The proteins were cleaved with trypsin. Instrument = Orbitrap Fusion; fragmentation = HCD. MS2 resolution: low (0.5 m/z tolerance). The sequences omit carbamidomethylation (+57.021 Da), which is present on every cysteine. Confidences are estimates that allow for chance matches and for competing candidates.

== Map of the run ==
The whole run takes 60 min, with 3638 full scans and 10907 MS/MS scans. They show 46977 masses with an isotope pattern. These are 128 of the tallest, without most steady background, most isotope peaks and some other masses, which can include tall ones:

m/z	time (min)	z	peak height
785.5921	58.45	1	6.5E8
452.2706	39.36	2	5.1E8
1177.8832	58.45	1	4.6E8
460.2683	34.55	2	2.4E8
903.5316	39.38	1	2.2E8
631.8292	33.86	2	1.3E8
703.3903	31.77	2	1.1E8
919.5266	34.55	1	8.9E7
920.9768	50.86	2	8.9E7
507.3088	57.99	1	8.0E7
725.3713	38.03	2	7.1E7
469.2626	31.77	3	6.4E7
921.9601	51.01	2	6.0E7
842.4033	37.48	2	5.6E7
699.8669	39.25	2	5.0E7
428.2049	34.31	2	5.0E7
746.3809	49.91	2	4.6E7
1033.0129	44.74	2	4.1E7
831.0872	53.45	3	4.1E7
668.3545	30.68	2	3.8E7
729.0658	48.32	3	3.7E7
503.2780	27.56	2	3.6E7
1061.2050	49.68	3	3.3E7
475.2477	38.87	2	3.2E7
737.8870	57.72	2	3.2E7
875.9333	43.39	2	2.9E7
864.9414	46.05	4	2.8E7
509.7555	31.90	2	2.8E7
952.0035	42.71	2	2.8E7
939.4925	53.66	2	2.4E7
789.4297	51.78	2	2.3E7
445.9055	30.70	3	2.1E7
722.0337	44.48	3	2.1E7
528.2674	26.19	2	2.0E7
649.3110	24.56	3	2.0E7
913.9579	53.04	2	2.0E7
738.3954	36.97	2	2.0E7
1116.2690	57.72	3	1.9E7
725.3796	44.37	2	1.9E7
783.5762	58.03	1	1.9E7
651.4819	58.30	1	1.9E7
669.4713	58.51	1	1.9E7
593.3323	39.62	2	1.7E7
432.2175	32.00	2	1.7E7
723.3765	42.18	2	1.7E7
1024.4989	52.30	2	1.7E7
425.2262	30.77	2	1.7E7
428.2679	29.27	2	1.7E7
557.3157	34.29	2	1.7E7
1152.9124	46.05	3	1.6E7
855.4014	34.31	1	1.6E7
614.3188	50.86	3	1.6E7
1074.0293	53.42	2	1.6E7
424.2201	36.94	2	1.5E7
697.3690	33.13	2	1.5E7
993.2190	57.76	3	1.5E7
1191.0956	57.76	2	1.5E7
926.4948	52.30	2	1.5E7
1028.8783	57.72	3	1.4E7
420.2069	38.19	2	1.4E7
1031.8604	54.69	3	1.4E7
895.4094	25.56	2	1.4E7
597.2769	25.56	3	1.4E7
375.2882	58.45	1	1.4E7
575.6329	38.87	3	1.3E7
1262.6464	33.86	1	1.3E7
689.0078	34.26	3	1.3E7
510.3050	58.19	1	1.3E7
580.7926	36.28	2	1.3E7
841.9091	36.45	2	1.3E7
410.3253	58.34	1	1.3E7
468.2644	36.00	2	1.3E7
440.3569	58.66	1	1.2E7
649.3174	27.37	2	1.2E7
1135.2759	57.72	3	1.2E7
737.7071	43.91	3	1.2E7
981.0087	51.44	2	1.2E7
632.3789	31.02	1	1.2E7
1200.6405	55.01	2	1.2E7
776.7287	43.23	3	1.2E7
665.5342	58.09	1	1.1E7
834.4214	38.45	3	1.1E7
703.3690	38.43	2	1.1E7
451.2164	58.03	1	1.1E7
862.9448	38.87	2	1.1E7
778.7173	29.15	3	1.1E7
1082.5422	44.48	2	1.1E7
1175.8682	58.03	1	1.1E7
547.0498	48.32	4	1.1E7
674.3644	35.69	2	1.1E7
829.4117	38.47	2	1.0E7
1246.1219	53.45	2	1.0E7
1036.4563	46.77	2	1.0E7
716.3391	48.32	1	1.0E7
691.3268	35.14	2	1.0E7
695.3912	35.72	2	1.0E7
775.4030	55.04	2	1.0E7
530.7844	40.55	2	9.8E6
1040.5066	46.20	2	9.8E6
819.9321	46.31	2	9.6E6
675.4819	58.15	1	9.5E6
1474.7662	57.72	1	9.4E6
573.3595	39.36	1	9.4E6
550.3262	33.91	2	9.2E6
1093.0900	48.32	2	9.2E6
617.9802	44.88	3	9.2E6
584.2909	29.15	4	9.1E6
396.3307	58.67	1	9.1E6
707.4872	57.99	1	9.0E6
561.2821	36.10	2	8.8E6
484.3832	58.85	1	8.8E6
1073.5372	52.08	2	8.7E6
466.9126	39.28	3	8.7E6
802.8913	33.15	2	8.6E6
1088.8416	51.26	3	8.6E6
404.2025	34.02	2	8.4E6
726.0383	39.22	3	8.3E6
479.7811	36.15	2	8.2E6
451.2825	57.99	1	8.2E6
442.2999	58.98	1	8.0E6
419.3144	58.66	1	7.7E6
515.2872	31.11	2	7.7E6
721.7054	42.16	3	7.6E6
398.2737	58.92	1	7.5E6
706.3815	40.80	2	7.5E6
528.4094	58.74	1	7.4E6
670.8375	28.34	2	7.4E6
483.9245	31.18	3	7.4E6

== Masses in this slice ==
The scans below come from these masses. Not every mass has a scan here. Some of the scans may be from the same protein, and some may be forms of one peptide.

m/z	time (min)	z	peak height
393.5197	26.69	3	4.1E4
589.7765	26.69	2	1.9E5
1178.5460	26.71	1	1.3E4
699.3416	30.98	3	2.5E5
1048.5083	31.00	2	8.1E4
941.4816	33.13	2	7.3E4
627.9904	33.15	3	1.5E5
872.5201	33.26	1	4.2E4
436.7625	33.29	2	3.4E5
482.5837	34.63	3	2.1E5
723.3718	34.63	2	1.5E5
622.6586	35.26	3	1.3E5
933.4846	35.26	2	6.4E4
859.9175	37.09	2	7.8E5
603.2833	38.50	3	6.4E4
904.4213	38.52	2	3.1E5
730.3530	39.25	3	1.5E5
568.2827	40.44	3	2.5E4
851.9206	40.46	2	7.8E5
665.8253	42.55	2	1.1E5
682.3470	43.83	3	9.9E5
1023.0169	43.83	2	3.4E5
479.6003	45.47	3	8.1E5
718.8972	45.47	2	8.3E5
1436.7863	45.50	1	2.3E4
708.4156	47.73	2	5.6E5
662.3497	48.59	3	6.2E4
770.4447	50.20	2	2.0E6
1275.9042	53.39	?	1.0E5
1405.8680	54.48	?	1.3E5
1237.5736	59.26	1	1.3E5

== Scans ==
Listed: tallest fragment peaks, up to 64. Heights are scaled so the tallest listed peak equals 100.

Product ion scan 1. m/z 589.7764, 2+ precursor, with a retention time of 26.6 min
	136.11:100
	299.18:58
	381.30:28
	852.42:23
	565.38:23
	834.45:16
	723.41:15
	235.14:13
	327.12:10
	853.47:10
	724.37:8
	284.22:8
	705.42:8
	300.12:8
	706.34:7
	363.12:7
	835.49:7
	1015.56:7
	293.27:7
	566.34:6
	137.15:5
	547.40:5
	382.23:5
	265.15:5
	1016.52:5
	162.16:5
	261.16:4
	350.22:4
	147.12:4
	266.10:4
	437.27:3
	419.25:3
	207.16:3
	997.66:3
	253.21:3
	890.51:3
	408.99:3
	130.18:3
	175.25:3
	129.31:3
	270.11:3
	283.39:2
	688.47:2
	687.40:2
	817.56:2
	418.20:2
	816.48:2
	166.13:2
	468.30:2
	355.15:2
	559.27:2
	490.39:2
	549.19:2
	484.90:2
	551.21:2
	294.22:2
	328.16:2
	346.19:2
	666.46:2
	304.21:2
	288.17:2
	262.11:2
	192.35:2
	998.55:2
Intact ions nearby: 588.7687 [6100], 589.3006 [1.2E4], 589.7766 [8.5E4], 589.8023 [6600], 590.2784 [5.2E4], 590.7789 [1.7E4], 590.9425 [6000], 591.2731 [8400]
Peptide: YYEGTPSPHK
Reliability: firm, 99%
Ion assignments: y1 at 147.12, y2 at 284.22, y3 at 381.30, y4 at 468.30, y5 at 565.38, y5++ at 283.39, y7 at 723.41, y8 at 852.42, y9 at 1015.56, b2 at 327.12, y1-NH3 at 130.18, y5-H2O at 547.40, y7-H2O at 705.42, y8-H2O at 834.45, a2 at 299.18, y3 13C at 382.23, y5 13C at 566.34, y7 13C at 724.37, y8 13C at 853.47, y9 13C at 1016.52

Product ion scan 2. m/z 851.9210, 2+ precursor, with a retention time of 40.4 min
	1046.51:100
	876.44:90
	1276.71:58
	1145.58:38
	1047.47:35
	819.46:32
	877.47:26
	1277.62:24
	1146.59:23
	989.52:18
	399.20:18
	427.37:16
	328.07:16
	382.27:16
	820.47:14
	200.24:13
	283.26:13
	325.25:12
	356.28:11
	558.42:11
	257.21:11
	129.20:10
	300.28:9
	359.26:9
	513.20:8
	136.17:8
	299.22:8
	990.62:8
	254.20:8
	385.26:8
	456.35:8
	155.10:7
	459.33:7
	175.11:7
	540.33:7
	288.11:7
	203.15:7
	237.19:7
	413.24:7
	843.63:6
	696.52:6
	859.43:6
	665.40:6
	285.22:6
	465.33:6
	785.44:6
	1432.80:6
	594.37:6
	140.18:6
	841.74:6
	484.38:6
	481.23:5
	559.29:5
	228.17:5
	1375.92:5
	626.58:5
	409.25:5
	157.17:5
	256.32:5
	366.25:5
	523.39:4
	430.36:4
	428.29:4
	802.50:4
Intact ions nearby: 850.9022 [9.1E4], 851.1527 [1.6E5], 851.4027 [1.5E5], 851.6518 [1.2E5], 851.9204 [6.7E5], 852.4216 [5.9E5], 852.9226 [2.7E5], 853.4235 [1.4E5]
Peptide: AGAAGVMVGIGPGAACTSR
Reliability: firm, 99%
Ion assignments: y1 at 175.11, y4 at 523.39, y5 at 594.37, y6 at 665.40, y8 at 819.46, y9 at 876.44, y10 at 989.52, y11 at 1046.51, y12 at 1145.58, y13 at 1276.71, y14 at 1375.92, y15 at 1432.80, b2 at 129.20, b3 at 200.24, b5 at 328.07, b6 at 427.37, b7 at 558.42, y1-H2O at 157.17, y8-NH3 at 802.50, y9-NH3 at 859.43, b6-H2O at 409.25, b7-H2O at 540.33, b9-H2O at 696.52, a5 at 300.28, a6 at 399.20, b6 13C at 428.29, b7 13C at 559.29, y8 13C at 820.47, y9 13C at 877.47, y10 13C at 990.62, y11 13C at 1047.47, y12 13C at 1146.59, y13 13C at 1277.62

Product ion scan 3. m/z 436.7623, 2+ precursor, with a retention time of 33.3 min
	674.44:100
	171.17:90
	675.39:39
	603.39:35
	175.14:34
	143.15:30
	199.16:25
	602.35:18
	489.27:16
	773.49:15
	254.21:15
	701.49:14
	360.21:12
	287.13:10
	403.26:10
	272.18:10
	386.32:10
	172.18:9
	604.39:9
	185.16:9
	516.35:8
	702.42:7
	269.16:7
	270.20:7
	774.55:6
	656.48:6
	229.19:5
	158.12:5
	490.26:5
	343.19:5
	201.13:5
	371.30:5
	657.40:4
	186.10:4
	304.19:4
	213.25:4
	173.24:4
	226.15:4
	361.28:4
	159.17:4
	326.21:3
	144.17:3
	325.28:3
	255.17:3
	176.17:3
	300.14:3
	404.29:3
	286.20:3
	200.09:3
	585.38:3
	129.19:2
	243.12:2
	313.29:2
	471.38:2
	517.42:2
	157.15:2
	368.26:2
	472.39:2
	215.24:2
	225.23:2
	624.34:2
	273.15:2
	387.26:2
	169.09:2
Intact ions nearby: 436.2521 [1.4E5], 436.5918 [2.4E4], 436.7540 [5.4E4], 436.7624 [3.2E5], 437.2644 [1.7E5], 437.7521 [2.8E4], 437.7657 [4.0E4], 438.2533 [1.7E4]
Peptide: VVASIVER
Reliability: firm, 98%
Ion assignments: y1 at 175.14, y2 at 304.19, y3 at 403.26, y4 at 516.35, y5 at 603.39, y6 at 674.44, y7 at 773.49, b2 at 199.16, y1-H2O at 157.15, y1-NH3 at 158.12, y2-H2O at 286.20, y2-NH3 at 287.13, y3-NH3 at 386.32, y5-H2O at 585.38, y6-H2O at 656.48, a2 at 171.17, y3-NH3 13C at 387.26, y3 13C at 404.29, y4 13C at 517.42, y5 13C at 604.39, y6 13C at 675.39, y7 13C at 774.55

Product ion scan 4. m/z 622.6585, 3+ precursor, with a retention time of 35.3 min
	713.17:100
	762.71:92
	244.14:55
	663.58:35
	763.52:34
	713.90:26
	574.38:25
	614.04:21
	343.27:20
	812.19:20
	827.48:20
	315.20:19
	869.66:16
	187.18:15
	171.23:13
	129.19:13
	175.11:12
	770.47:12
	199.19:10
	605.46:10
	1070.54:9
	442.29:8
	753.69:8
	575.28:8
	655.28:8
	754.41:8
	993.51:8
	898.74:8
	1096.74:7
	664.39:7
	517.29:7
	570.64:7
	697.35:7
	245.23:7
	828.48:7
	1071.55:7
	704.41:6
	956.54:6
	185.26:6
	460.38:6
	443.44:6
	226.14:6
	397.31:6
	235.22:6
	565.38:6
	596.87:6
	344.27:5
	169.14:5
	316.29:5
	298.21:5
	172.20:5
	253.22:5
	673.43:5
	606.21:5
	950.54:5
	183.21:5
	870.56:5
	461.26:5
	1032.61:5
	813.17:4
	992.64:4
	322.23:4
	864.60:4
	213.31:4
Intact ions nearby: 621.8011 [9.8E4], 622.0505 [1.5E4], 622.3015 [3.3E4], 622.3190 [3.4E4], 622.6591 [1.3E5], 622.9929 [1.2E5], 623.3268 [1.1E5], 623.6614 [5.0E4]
Peptide: AGDVVVVRNEGPVGGPGMR
Reliability: firm, 99%
Ion assignments: y1 at 175.11, y4 at 460.38, y5 at 517.29, y6 at 574.38, y7 at 673.43, y8 at 770.47, y9 at 827.48, y10 at 956.54, y11 at 1070.54, y12++ at 614.04, y13++ at 663.58, y14++ at 713.17, y15++ at 762.71, y16++ at 812.19, y17++ at 869.66, b2 at 129.19, b3 at 244.14, b4 at 343.27, b5 at 442.29, b11 at 1096.74, y15-H2O++ at 753.69, b3-H2O at 226.14, a4 at 315.20, y6 13C at 575.28, y9 13C at 828.48, y11 13C at 1071.55

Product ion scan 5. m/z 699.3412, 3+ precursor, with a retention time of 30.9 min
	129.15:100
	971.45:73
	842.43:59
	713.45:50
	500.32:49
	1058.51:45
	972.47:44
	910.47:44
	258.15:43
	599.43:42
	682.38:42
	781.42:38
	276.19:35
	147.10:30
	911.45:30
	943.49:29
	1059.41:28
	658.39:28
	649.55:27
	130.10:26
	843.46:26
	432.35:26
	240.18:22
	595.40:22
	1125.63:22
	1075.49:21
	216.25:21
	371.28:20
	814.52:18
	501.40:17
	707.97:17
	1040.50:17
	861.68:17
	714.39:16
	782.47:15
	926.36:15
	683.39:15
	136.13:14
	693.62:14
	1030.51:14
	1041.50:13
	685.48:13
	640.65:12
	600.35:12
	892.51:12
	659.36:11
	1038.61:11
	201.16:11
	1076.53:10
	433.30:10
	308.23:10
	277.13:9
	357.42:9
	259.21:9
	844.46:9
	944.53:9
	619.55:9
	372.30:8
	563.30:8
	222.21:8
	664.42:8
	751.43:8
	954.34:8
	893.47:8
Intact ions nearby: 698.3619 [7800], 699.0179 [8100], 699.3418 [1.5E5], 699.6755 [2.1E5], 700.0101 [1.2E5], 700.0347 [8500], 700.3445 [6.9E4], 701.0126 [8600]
Peptide: RVDEVNEESKEVSYGVEK
Reliability: firm, 99%
Ion assignments: y1 at 147.10, y2 at 276.19, y4 at 432.35, y5 at 595.40, y6 at 682.38, y7 at 781.42, y8 at 910.47, y9 at 1038.61, y10 at 1125.63, y10++ at 563.30, b3 at 371.28, b4 at 500.32, b5 at 599.43, b6 at 713.45, b6++ at 357.42, b7 at 842.43, b8 at 971.45, b9 at 1058.51, b11++ at 658.39, b12++ at 707.97, b13++ at 751.43, b15++ at 861.68, y2-H2O at 258.15, y8-H2O at 892.51, b9-H2O at 1040.50, b11-H2O++ at 649.55, a8 at 943.49, a1 or y1-H2O at 129.15, p-H2O+++ at 693.62, Imm-Y at 136.13, y4 13C at 433.30, b4 13C at 501.40, b5 13C at 600.35, y6 13C at 683.39, b6 13C at 714.39, y7 13C at 782.47, b7 13C at 843.46, y8 13C at 911.45, b8 13C at 972.47, b9-H2O 13C at 1041.50, b9 13C at 1059.41

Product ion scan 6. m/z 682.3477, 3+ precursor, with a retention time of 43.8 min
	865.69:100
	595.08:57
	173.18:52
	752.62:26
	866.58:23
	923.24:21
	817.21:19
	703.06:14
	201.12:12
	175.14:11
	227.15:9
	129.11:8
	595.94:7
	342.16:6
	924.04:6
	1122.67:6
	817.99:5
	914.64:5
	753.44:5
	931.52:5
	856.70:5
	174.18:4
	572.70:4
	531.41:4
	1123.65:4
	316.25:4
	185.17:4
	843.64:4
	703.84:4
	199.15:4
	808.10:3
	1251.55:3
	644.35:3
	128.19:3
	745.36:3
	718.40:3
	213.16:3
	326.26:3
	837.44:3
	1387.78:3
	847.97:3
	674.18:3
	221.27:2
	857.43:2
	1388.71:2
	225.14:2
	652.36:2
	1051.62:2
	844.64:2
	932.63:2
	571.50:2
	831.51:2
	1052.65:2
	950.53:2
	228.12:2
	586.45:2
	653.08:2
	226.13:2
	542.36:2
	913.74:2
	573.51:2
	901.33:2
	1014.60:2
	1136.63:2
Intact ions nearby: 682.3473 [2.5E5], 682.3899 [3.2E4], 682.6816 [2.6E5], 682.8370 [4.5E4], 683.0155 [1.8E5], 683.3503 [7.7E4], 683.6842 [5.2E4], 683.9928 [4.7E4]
Peptide: TVDPEVTDTRWTLGGIER
Reliability: firm, 99%
Ion assignments: y1 at 175.14, y5 at 531.41, y6 at 644.35, y7 at 745.36, y8 at 931.52, y10++ at 595.08, y11++ at 652.36, y12++ at 703.06, y13++ at 752.62, y14++ at 817.21, y15++ at 865.69, y16++ at 923.24, b2 at 201.12, b3 at 316.25, b5 at 542.36, b8 at 857.43, a2 at 173.18, y8 13C at 932.63

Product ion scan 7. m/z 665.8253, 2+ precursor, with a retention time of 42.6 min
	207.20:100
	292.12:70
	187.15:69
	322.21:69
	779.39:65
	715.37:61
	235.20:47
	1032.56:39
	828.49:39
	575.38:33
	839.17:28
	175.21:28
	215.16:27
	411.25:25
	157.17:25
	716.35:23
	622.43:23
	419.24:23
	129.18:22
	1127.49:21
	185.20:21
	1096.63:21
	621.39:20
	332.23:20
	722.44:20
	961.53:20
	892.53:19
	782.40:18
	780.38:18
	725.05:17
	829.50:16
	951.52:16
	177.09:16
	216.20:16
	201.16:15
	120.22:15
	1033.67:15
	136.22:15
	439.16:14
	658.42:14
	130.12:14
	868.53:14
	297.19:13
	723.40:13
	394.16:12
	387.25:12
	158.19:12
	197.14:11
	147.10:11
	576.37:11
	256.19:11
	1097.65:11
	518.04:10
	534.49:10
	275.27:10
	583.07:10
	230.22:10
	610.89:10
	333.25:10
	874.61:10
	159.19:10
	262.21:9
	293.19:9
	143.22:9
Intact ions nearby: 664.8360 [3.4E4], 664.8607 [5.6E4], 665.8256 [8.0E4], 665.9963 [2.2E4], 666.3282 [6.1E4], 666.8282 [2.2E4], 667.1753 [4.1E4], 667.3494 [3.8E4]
Peptide: SFGFIGM[Oxidation]GVSGGAK
Reliability: firm, 99%
Ion assignments: y1 at 147.10, y3 at 275.27, y4 at 332.23, y5 at 419.24, y7 at 575.38, y8 at 722.44, y9 at 779.39, y10 at 892.53, y12 at 1096.63, y13++ at 622.43, b2 at 235.20, b3 at 292.12, b4 at 439.16, y1-H2O at 129.18, y2-NH3 at 201.16, a2 at 207.20, a4 at 411.25, Imm-F at 120.22, y7 13C at 576.37, y9 13C at 780.38, y12 13C at 1097.65

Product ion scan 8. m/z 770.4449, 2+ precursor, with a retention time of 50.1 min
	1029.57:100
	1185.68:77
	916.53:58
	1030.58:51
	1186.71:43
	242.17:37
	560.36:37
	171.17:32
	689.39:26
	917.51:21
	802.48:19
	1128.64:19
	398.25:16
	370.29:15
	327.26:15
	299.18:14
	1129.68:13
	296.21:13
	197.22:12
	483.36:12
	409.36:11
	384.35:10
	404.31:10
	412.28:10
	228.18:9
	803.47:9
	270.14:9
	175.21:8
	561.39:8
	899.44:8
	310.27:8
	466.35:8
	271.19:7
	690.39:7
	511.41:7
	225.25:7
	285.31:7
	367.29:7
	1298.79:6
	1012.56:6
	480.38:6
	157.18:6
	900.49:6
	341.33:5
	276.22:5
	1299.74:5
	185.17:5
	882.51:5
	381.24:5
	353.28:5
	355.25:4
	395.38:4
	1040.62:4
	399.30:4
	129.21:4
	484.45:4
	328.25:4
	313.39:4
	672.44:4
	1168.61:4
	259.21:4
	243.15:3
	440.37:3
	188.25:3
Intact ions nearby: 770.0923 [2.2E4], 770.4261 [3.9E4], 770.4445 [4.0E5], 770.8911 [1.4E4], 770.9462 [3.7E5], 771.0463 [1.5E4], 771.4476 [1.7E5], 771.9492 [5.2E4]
Peptide: LGALGVLNLEGVQTR
Reliability: firm, 99%
Ion assignments: y1 at 175.21, y2 at 276.22, y3 at 404.31, y5 at 560.36, y6 at 689.39, y7 at 802.48, y8 at 916.53, y9 at 1029.57, y10 at 1128.64, y11 at 1185.68, y12 at 1298.79, b2 at 171.17, b3 at 242.17, b4 at 355.25, b5 at 412.28, b6 at 511.41, y1-H2O at 157.18, y2-NH3 at 259.21, y6-NH3 at 672.44, y8-NH3 at 899.44, y9-NH3 at 1012.56, y11-NH3 at 1168.61, a4 at 327.26, a5 at 384.35, a6 at 483.36, y5 13C at 561.39, y6 13C at 690.39, y7 13C at 803.47, y8-NH3 13C at 900.49, y8 13C at 917.51, y9 13C at 1030.58, y10 13C at 1129.68, y11 13C at 1186.71, y12 13C at 1299.74

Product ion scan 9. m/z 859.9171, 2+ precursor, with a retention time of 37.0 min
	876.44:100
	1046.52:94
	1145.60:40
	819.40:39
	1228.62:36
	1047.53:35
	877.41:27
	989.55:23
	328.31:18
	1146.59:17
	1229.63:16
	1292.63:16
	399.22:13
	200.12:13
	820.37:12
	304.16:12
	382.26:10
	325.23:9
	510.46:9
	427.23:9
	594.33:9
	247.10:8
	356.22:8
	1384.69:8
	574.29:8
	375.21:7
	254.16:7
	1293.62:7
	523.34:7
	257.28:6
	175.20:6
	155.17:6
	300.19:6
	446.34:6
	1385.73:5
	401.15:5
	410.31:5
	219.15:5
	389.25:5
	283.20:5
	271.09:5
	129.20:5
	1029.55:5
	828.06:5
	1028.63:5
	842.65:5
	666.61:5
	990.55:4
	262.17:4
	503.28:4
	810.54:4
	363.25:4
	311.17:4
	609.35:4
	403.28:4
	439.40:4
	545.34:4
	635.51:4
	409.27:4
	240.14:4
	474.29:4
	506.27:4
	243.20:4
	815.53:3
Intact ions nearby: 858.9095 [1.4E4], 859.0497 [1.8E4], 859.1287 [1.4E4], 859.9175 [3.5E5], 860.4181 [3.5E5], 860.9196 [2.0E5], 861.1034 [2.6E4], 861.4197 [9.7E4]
Compared with scan 2, this peptide measures about 15.99 Da heavier. The peaks in common include scan 2's y1, y4, y5, y8, y9, y10, y11 and y12. Moved by the same mass: scan 2's b7 to 574.29, y13 to 1292.63.
Peptide: AGAAGVM[Oxidation]VGIGPGAACTSR
Reliability: firm, 99%
Ion assignments: y1 at 175.20, y2 at 262.17, y3 at 363.25, y4 at 523.34, y5 at 594.33, y8 at 819.40, y9 at 876.44, y10 at 989.55, y11 at 1046.52, y12 at 1145.60, y13 at 1292.63, b2 at 129.20, b3 at 200.12, b4 at 271.09, b5 at 328.31, b6 at 427.23, b7 at 574.29, y4-NH3 at 506.27, y11-H2O at 1028.63, y11-NH3 at 1029.55, b4-NH3 at 254.16, b5-NH3 at 311.17, b6-H2O at 409.27, a4 at 243.20, a5 at 300.19, a6 at 399.22, y8 13C at 820.37, y9 13C at 877.41, y10 13C at 990.55, y11 13C at 1047.53, y12 13C at 1146.59, y13 13C at 1293.62

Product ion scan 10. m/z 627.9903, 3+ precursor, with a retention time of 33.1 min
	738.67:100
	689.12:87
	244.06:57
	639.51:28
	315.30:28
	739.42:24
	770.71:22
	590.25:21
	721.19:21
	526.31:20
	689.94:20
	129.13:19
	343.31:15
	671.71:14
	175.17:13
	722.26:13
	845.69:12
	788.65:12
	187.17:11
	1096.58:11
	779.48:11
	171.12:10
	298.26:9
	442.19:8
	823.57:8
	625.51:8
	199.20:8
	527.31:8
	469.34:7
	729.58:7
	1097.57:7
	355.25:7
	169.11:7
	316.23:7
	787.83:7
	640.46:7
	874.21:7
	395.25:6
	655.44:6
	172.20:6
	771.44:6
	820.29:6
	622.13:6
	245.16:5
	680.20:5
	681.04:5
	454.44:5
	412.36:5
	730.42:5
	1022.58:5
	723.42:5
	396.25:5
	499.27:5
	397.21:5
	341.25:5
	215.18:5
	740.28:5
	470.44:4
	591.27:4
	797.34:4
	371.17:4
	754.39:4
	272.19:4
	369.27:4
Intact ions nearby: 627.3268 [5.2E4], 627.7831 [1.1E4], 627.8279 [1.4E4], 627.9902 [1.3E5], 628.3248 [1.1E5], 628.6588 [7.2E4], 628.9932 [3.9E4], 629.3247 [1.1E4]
Compared with scan 4, the neutral mass is about 16.00 Da heavier. Shared peaks include scan 4's b2, b3, b5, b11 and y1. Shifted by that mass, divided by the ion's charge: scan 4's y6 to 590.25, y7 to 689.12, y13++ to 671.71, y14++ to 721.19, y15++ to 770.71.
Peptide: AGDVVVVRNEGPVGGPGM[Oxidation]R
Reliability: good, 95%
Ion assignments: y1 at 175.17, y6 at 590.25, y7 at 689.12, y13++ at 671.71, y14++ at 721.19, y15++ at 770.71, b2 at 129.13, b3 at 244.06, b5 at 442.19, b11 at 1096.58, b8-NH3 at 779.48, b18-H2O++ at 845.69, y6 13C at 591.27, y7 13C at 689.94, b11 13C at 1097.57

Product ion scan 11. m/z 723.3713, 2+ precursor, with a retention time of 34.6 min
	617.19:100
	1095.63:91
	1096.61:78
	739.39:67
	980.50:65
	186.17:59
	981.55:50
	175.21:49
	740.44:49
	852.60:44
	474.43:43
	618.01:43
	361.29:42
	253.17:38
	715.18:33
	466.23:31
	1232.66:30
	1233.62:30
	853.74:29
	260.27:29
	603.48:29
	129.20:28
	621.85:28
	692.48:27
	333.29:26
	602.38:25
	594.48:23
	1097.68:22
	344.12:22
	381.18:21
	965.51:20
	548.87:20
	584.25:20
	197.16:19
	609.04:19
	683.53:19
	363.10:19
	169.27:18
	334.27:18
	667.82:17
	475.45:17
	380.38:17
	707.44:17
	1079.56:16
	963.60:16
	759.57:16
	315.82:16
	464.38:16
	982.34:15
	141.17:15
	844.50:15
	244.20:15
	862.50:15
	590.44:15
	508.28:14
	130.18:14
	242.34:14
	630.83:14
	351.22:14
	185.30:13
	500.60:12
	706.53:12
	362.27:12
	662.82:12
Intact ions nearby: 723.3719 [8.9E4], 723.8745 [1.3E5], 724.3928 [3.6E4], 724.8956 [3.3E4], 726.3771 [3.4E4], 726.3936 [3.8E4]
Peptide: NVHDQLHQIWR
Reliability: firm, 99%
Ion assignments: y1 at 175.21, y2 at 361.29, y3 at 474.43, y4 at 602.38, y5 at 739.39, y6 at 852.60, y7 at 980.50, y8 at 1095.63, y9 at 1232.66, y9++ at 617.19, b3 at 351.22, b4 at 466.23, b6 at 707.44, b7 at 844.50, y7-NH3 at 963.60, b2-NH3 at 197.16, b3-H2O at 333.29, a2 at 186.17, y2 13C at 362.27, y3 13C at 475.45, y6 13C at 853.74, y7 13C at 981.55, y8 13C at 1096.61

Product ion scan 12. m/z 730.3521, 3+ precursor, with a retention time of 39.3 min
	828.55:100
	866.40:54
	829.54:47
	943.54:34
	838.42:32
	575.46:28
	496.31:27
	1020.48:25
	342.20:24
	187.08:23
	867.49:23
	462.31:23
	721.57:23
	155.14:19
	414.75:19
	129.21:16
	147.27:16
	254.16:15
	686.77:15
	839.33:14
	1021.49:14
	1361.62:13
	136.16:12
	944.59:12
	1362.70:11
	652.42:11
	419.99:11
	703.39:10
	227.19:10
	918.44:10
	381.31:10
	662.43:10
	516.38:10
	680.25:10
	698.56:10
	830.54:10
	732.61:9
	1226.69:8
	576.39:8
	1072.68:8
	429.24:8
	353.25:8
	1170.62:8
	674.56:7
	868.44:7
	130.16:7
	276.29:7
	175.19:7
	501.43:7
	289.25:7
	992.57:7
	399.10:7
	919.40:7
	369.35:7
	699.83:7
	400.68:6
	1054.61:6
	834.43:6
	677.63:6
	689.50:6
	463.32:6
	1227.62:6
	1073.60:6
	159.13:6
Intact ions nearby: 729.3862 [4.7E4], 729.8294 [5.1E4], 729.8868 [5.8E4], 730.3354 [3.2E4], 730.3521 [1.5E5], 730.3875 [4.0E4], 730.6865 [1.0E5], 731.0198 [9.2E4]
Peptide: ADTGRDSYPGPEDPGVISVTR
Reliability: firm, 99%
Ion assignments: y1 at 175.19, y2 at 276.29, y4 at 462.31, y5 at 575.46, y6 at 674.56, y8 at 828.55, y8++ at 414.75, y9 at 943.54, y10 at 1072.68, y12 at 1226.69, y13++ at 662.43, b2 at 187.08, b5 at 501.43, b7 at 703.39, b8 at 866.40, b10 at 1020.48, b13 at 1361.62, y10-H2O at 1054.61, a2 at 159.13, a8 at 838.42, Imm-Y at 136.16, y4 13C at 463.32, y5 13C at 576.39, y8 13C at 829.54, b8 13C at 867.49, y9 13C at 944.59, b10 13C at 1021.49, y10 13C at 1073.60, y12 13C at 1227.62, b13 13C at 1362.70

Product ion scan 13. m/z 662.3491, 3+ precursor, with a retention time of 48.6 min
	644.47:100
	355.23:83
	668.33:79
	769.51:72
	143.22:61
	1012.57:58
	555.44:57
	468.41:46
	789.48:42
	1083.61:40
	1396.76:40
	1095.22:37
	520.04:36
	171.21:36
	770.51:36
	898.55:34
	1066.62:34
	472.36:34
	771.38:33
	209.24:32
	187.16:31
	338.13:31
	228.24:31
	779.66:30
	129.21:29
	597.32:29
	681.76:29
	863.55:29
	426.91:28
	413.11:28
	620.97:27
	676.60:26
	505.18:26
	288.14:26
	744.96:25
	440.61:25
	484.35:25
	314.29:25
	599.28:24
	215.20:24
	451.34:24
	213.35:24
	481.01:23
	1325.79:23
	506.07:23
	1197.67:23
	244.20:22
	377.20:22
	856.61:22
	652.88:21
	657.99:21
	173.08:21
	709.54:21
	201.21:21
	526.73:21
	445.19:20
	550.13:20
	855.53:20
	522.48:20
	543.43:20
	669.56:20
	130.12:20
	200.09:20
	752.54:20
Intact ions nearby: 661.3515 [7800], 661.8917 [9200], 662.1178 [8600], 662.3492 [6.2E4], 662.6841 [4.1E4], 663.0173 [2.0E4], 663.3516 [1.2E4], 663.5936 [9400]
Peptide: VAGM[Oxidation]TLAELANETLSLHAK
Reliability: firm, 99%
Ion assignments: y3 at 355.23, y4 at 468.41, y5 at 555.44, y6 at 668.33, y7 at 769.51, y8 at 898.55, y9 at 1012.57, y10 at 1083.61, y11++ at 599.28, y12 at 1325.79, y13 at 1396.76, b2 at 171.21, b3 at 228.24, b8 at 789.48, y1-H2O at 129.21, y2-NH3 at 201.21, y4-NH3 at 451.34, y7-NH3 at 752.54, a2 at 143.22, a3 or y2-H2O at 200.09, y7 13C at 770.51

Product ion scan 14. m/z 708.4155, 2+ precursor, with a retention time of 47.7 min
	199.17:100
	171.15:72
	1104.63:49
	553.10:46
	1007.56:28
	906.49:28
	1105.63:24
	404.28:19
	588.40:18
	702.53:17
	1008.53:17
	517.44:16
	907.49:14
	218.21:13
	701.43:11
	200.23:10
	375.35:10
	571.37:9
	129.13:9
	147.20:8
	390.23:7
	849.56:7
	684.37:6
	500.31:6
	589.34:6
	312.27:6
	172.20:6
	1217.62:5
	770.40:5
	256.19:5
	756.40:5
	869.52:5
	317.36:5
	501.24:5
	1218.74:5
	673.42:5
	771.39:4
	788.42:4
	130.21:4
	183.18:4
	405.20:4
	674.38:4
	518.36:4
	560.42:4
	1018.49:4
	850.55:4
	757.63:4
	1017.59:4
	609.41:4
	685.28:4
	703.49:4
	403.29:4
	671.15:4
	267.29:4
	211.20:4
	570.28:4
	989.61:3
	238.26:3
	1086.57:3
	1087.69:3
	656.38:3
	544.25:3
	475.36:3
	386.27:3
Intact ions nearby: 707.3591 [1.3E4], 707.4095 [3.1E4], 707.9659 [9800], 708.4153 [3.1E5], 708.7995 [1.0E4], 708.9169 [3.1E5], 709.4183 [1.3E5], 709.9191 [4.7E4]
Peptide: VVLPTGFNAISVAK
Reliability: firm, 99%
Ion assignments: y1 at 147.20, y2 at 218.21, y3 at 317.36, y4 at 404.28, y5 at 517.44, y6 at 588.40, y7 at 702.53, y8 at 849.56, y9 at 906.49, y10 at 1007.56, y11 at 1104.63, y11++ at 553.10, y12 at 1217.62, y12++ at 609.41, b2 at 199.17, b3 at 312.27, y1-H2O at 129.13, y4-H2O at 386.27, y5-NH3 at 500.31, y6-NH3 at 571.37, y7-H2O at 684.37, y10-H2O at 989.61, y11-H2O at 1086.57, a2 at 171.15, y4 13C at 405.20, y5 13C at 518.36, y6 13C at 589.34, y7 13C at 703.49, y8 13C at 850.55, y9 13C at 907.49, y10 13C at 1008.53, y11 13C at 1105.63, y12 13C at 1218.74

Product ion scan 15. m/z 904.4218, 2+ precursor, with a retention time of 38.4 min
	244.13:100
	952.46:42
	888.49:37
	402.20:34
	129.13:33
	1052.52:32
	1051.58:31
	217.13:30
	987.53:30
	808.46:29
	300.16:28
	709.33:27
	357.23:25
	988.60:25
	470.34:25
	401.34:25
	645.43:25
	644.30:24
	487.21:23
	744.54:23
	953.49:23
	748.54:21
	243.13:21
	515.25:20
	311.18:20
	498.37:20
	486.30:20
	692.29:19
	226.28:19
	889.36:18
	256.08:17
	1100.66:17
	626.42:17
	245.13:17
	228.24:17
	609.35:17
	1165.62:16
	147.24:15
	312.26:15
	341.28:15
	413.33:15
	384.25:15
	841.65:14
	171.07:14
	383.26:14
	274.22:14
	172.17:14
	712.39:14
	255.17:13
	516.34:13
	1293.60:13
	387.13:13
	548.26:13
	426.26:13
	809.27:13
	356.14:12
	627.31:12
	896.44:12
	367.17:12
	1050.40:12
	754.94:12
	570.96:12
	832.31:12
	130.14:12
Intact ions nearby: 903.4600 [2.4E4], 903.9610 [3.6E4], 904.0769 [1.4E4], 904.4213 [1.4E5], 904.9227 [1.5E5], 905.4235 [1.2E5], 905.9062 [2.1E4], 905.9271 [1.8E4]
Peptide: GADTGLEIVGM[Oxidation]NSTSDPK
Reliability: firm, 99%
Ion assignments: y1 at 147.24, y9 at 952.46, y10 at 1051.58, y12 at 1293.60, b2 at 129.13, b5 at 402.20, b6 at 515.25, b7 at 644.30, b5-H2O at 384.25, a6 at 487.21, b3 or y2 at 244.13, y9 13C at 953.49

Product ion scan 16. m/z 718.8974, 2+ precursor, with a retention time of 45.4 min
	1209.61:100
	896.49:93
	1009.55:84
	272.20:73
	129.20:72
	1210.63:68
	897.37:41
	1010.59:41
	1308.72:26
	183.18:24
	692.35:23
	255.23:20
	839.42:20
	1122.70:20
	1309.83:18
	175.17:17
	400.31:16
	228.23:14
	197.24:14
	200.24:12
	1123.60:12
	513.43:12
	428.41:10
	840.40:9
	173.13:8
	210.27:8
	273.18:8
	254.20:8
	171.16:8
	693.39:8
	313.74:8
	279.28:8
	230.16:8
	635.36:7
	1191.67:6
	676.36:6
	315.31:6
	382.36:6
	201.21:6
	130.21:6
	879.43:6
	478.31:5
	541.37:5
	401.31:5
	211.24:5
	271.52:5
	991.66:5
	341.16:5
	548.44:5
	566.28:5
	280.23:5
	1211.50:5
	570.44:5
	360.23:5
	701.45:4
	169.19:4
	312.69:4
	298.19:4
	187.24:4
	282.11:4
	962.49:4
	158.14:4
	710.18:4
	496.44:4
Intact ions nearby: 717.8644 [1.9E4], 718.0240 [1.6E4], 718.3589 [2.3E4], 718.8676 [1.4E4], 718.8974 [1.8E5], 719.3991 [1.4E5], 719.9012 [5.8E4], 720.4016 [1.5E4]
Peptide: KVSILGFGSFEPR
Reliability: firm, 99%
Ion assignments: y1 at 175.17, y2 at 272.20, y4 at 548.44, y5 at 635.36, y6 at 692.35, y7 at 839.42, y8 at 896.49, y9 at 1009.55, y10 at 1122.70, y11 at 1209.61, y12 at 1308.72, b2 at 228.23, b3 at 315.31, b4 at 428.41, b5 at 541.37, y1-NH3 at 158.14, y2-H2O at 254.20, y2-NH3 at 255.23, y8-NH3 at 879.43, y9-H2O at 991.66, y11-H2O at 1191.67, b2-H2O at 210.27, b3-NH3 at 298.19, a2 at 200.24, a4 at 400.31, a5 at 513.43, a6 at 570.44, y6 13C at 693.39, y7 13C at 840.40, y8 13C at 897.37, y9 13C at 1010.59, y10 13C at 1123.60, y11 13C at 1210.63, y12 13C at 1309.83

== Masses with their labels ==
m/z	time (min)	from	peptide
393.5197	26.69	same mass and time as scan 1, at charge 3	YYEGTPSPHK
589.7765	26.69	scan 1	YYEGTPSPHK
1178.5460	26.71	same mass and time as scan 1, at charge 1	YYEGTPSPHK
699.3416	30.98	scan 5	RVDEVNEESKEVSYGVEK
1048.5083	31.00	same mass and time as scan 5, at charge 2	RVDEVNEESKEVSYGVEK
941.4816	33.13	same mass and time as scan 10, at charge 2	AGDVVVVRNEGPVGGPGM[Oxidation]R
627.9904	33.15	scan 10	AGDVVVVRNEGPVGGPGM[Oxidation]R
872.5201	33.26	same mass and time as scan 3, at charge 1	VVASIVER
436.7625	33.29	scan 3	VVASIVER
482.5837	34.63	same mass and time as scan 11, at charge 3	NVHDQLHQIWR
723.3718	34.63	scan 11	NVHDQLHQIWR
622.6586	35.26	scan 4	AGDVVVVRNEGPVGGPGMR
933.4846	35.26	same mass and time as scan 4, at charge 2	AGDVVVVRNEGPVGGPGMR
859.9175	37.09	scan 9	AGAAGVM[Oxidation]VGIGPGAACTSR
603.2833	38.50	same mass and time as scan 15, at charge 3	GADTGLEIVGM[Oxidation]NSTSDPK
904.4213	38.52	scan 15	GADTGLEIVGM[Oxidation]NSTSDPK
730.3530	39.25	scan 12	ADTGRDSYPGPEDPGVISVTR
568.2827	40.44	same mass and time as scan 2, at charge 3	AGAAGVMVGIGPGAACTSR
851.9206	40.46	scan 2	AGAAGVMVGIGPGAACTSR
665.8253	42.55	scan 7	SFGFIGM[Oxidation]GVSGGAK
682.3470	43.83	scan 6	TVDPEVTDTRWTLGGIER
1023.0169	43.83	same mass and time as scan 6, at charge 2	TVDPEVTDTRWTLGGIER
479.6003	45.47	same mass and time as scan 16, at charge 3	KVSILGFGSFEPR
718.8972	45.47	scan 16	KVSILGFGSFEPR
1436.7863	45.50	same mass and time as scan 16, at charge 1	KVSILGFGSFEPR
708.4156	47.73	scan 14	VVLPTGFNAISVAK
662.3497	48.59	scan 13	VAGM[Oxidation]TLAELANETLSLHAK
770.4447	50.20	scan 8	LGALGVLNLEGVQTR
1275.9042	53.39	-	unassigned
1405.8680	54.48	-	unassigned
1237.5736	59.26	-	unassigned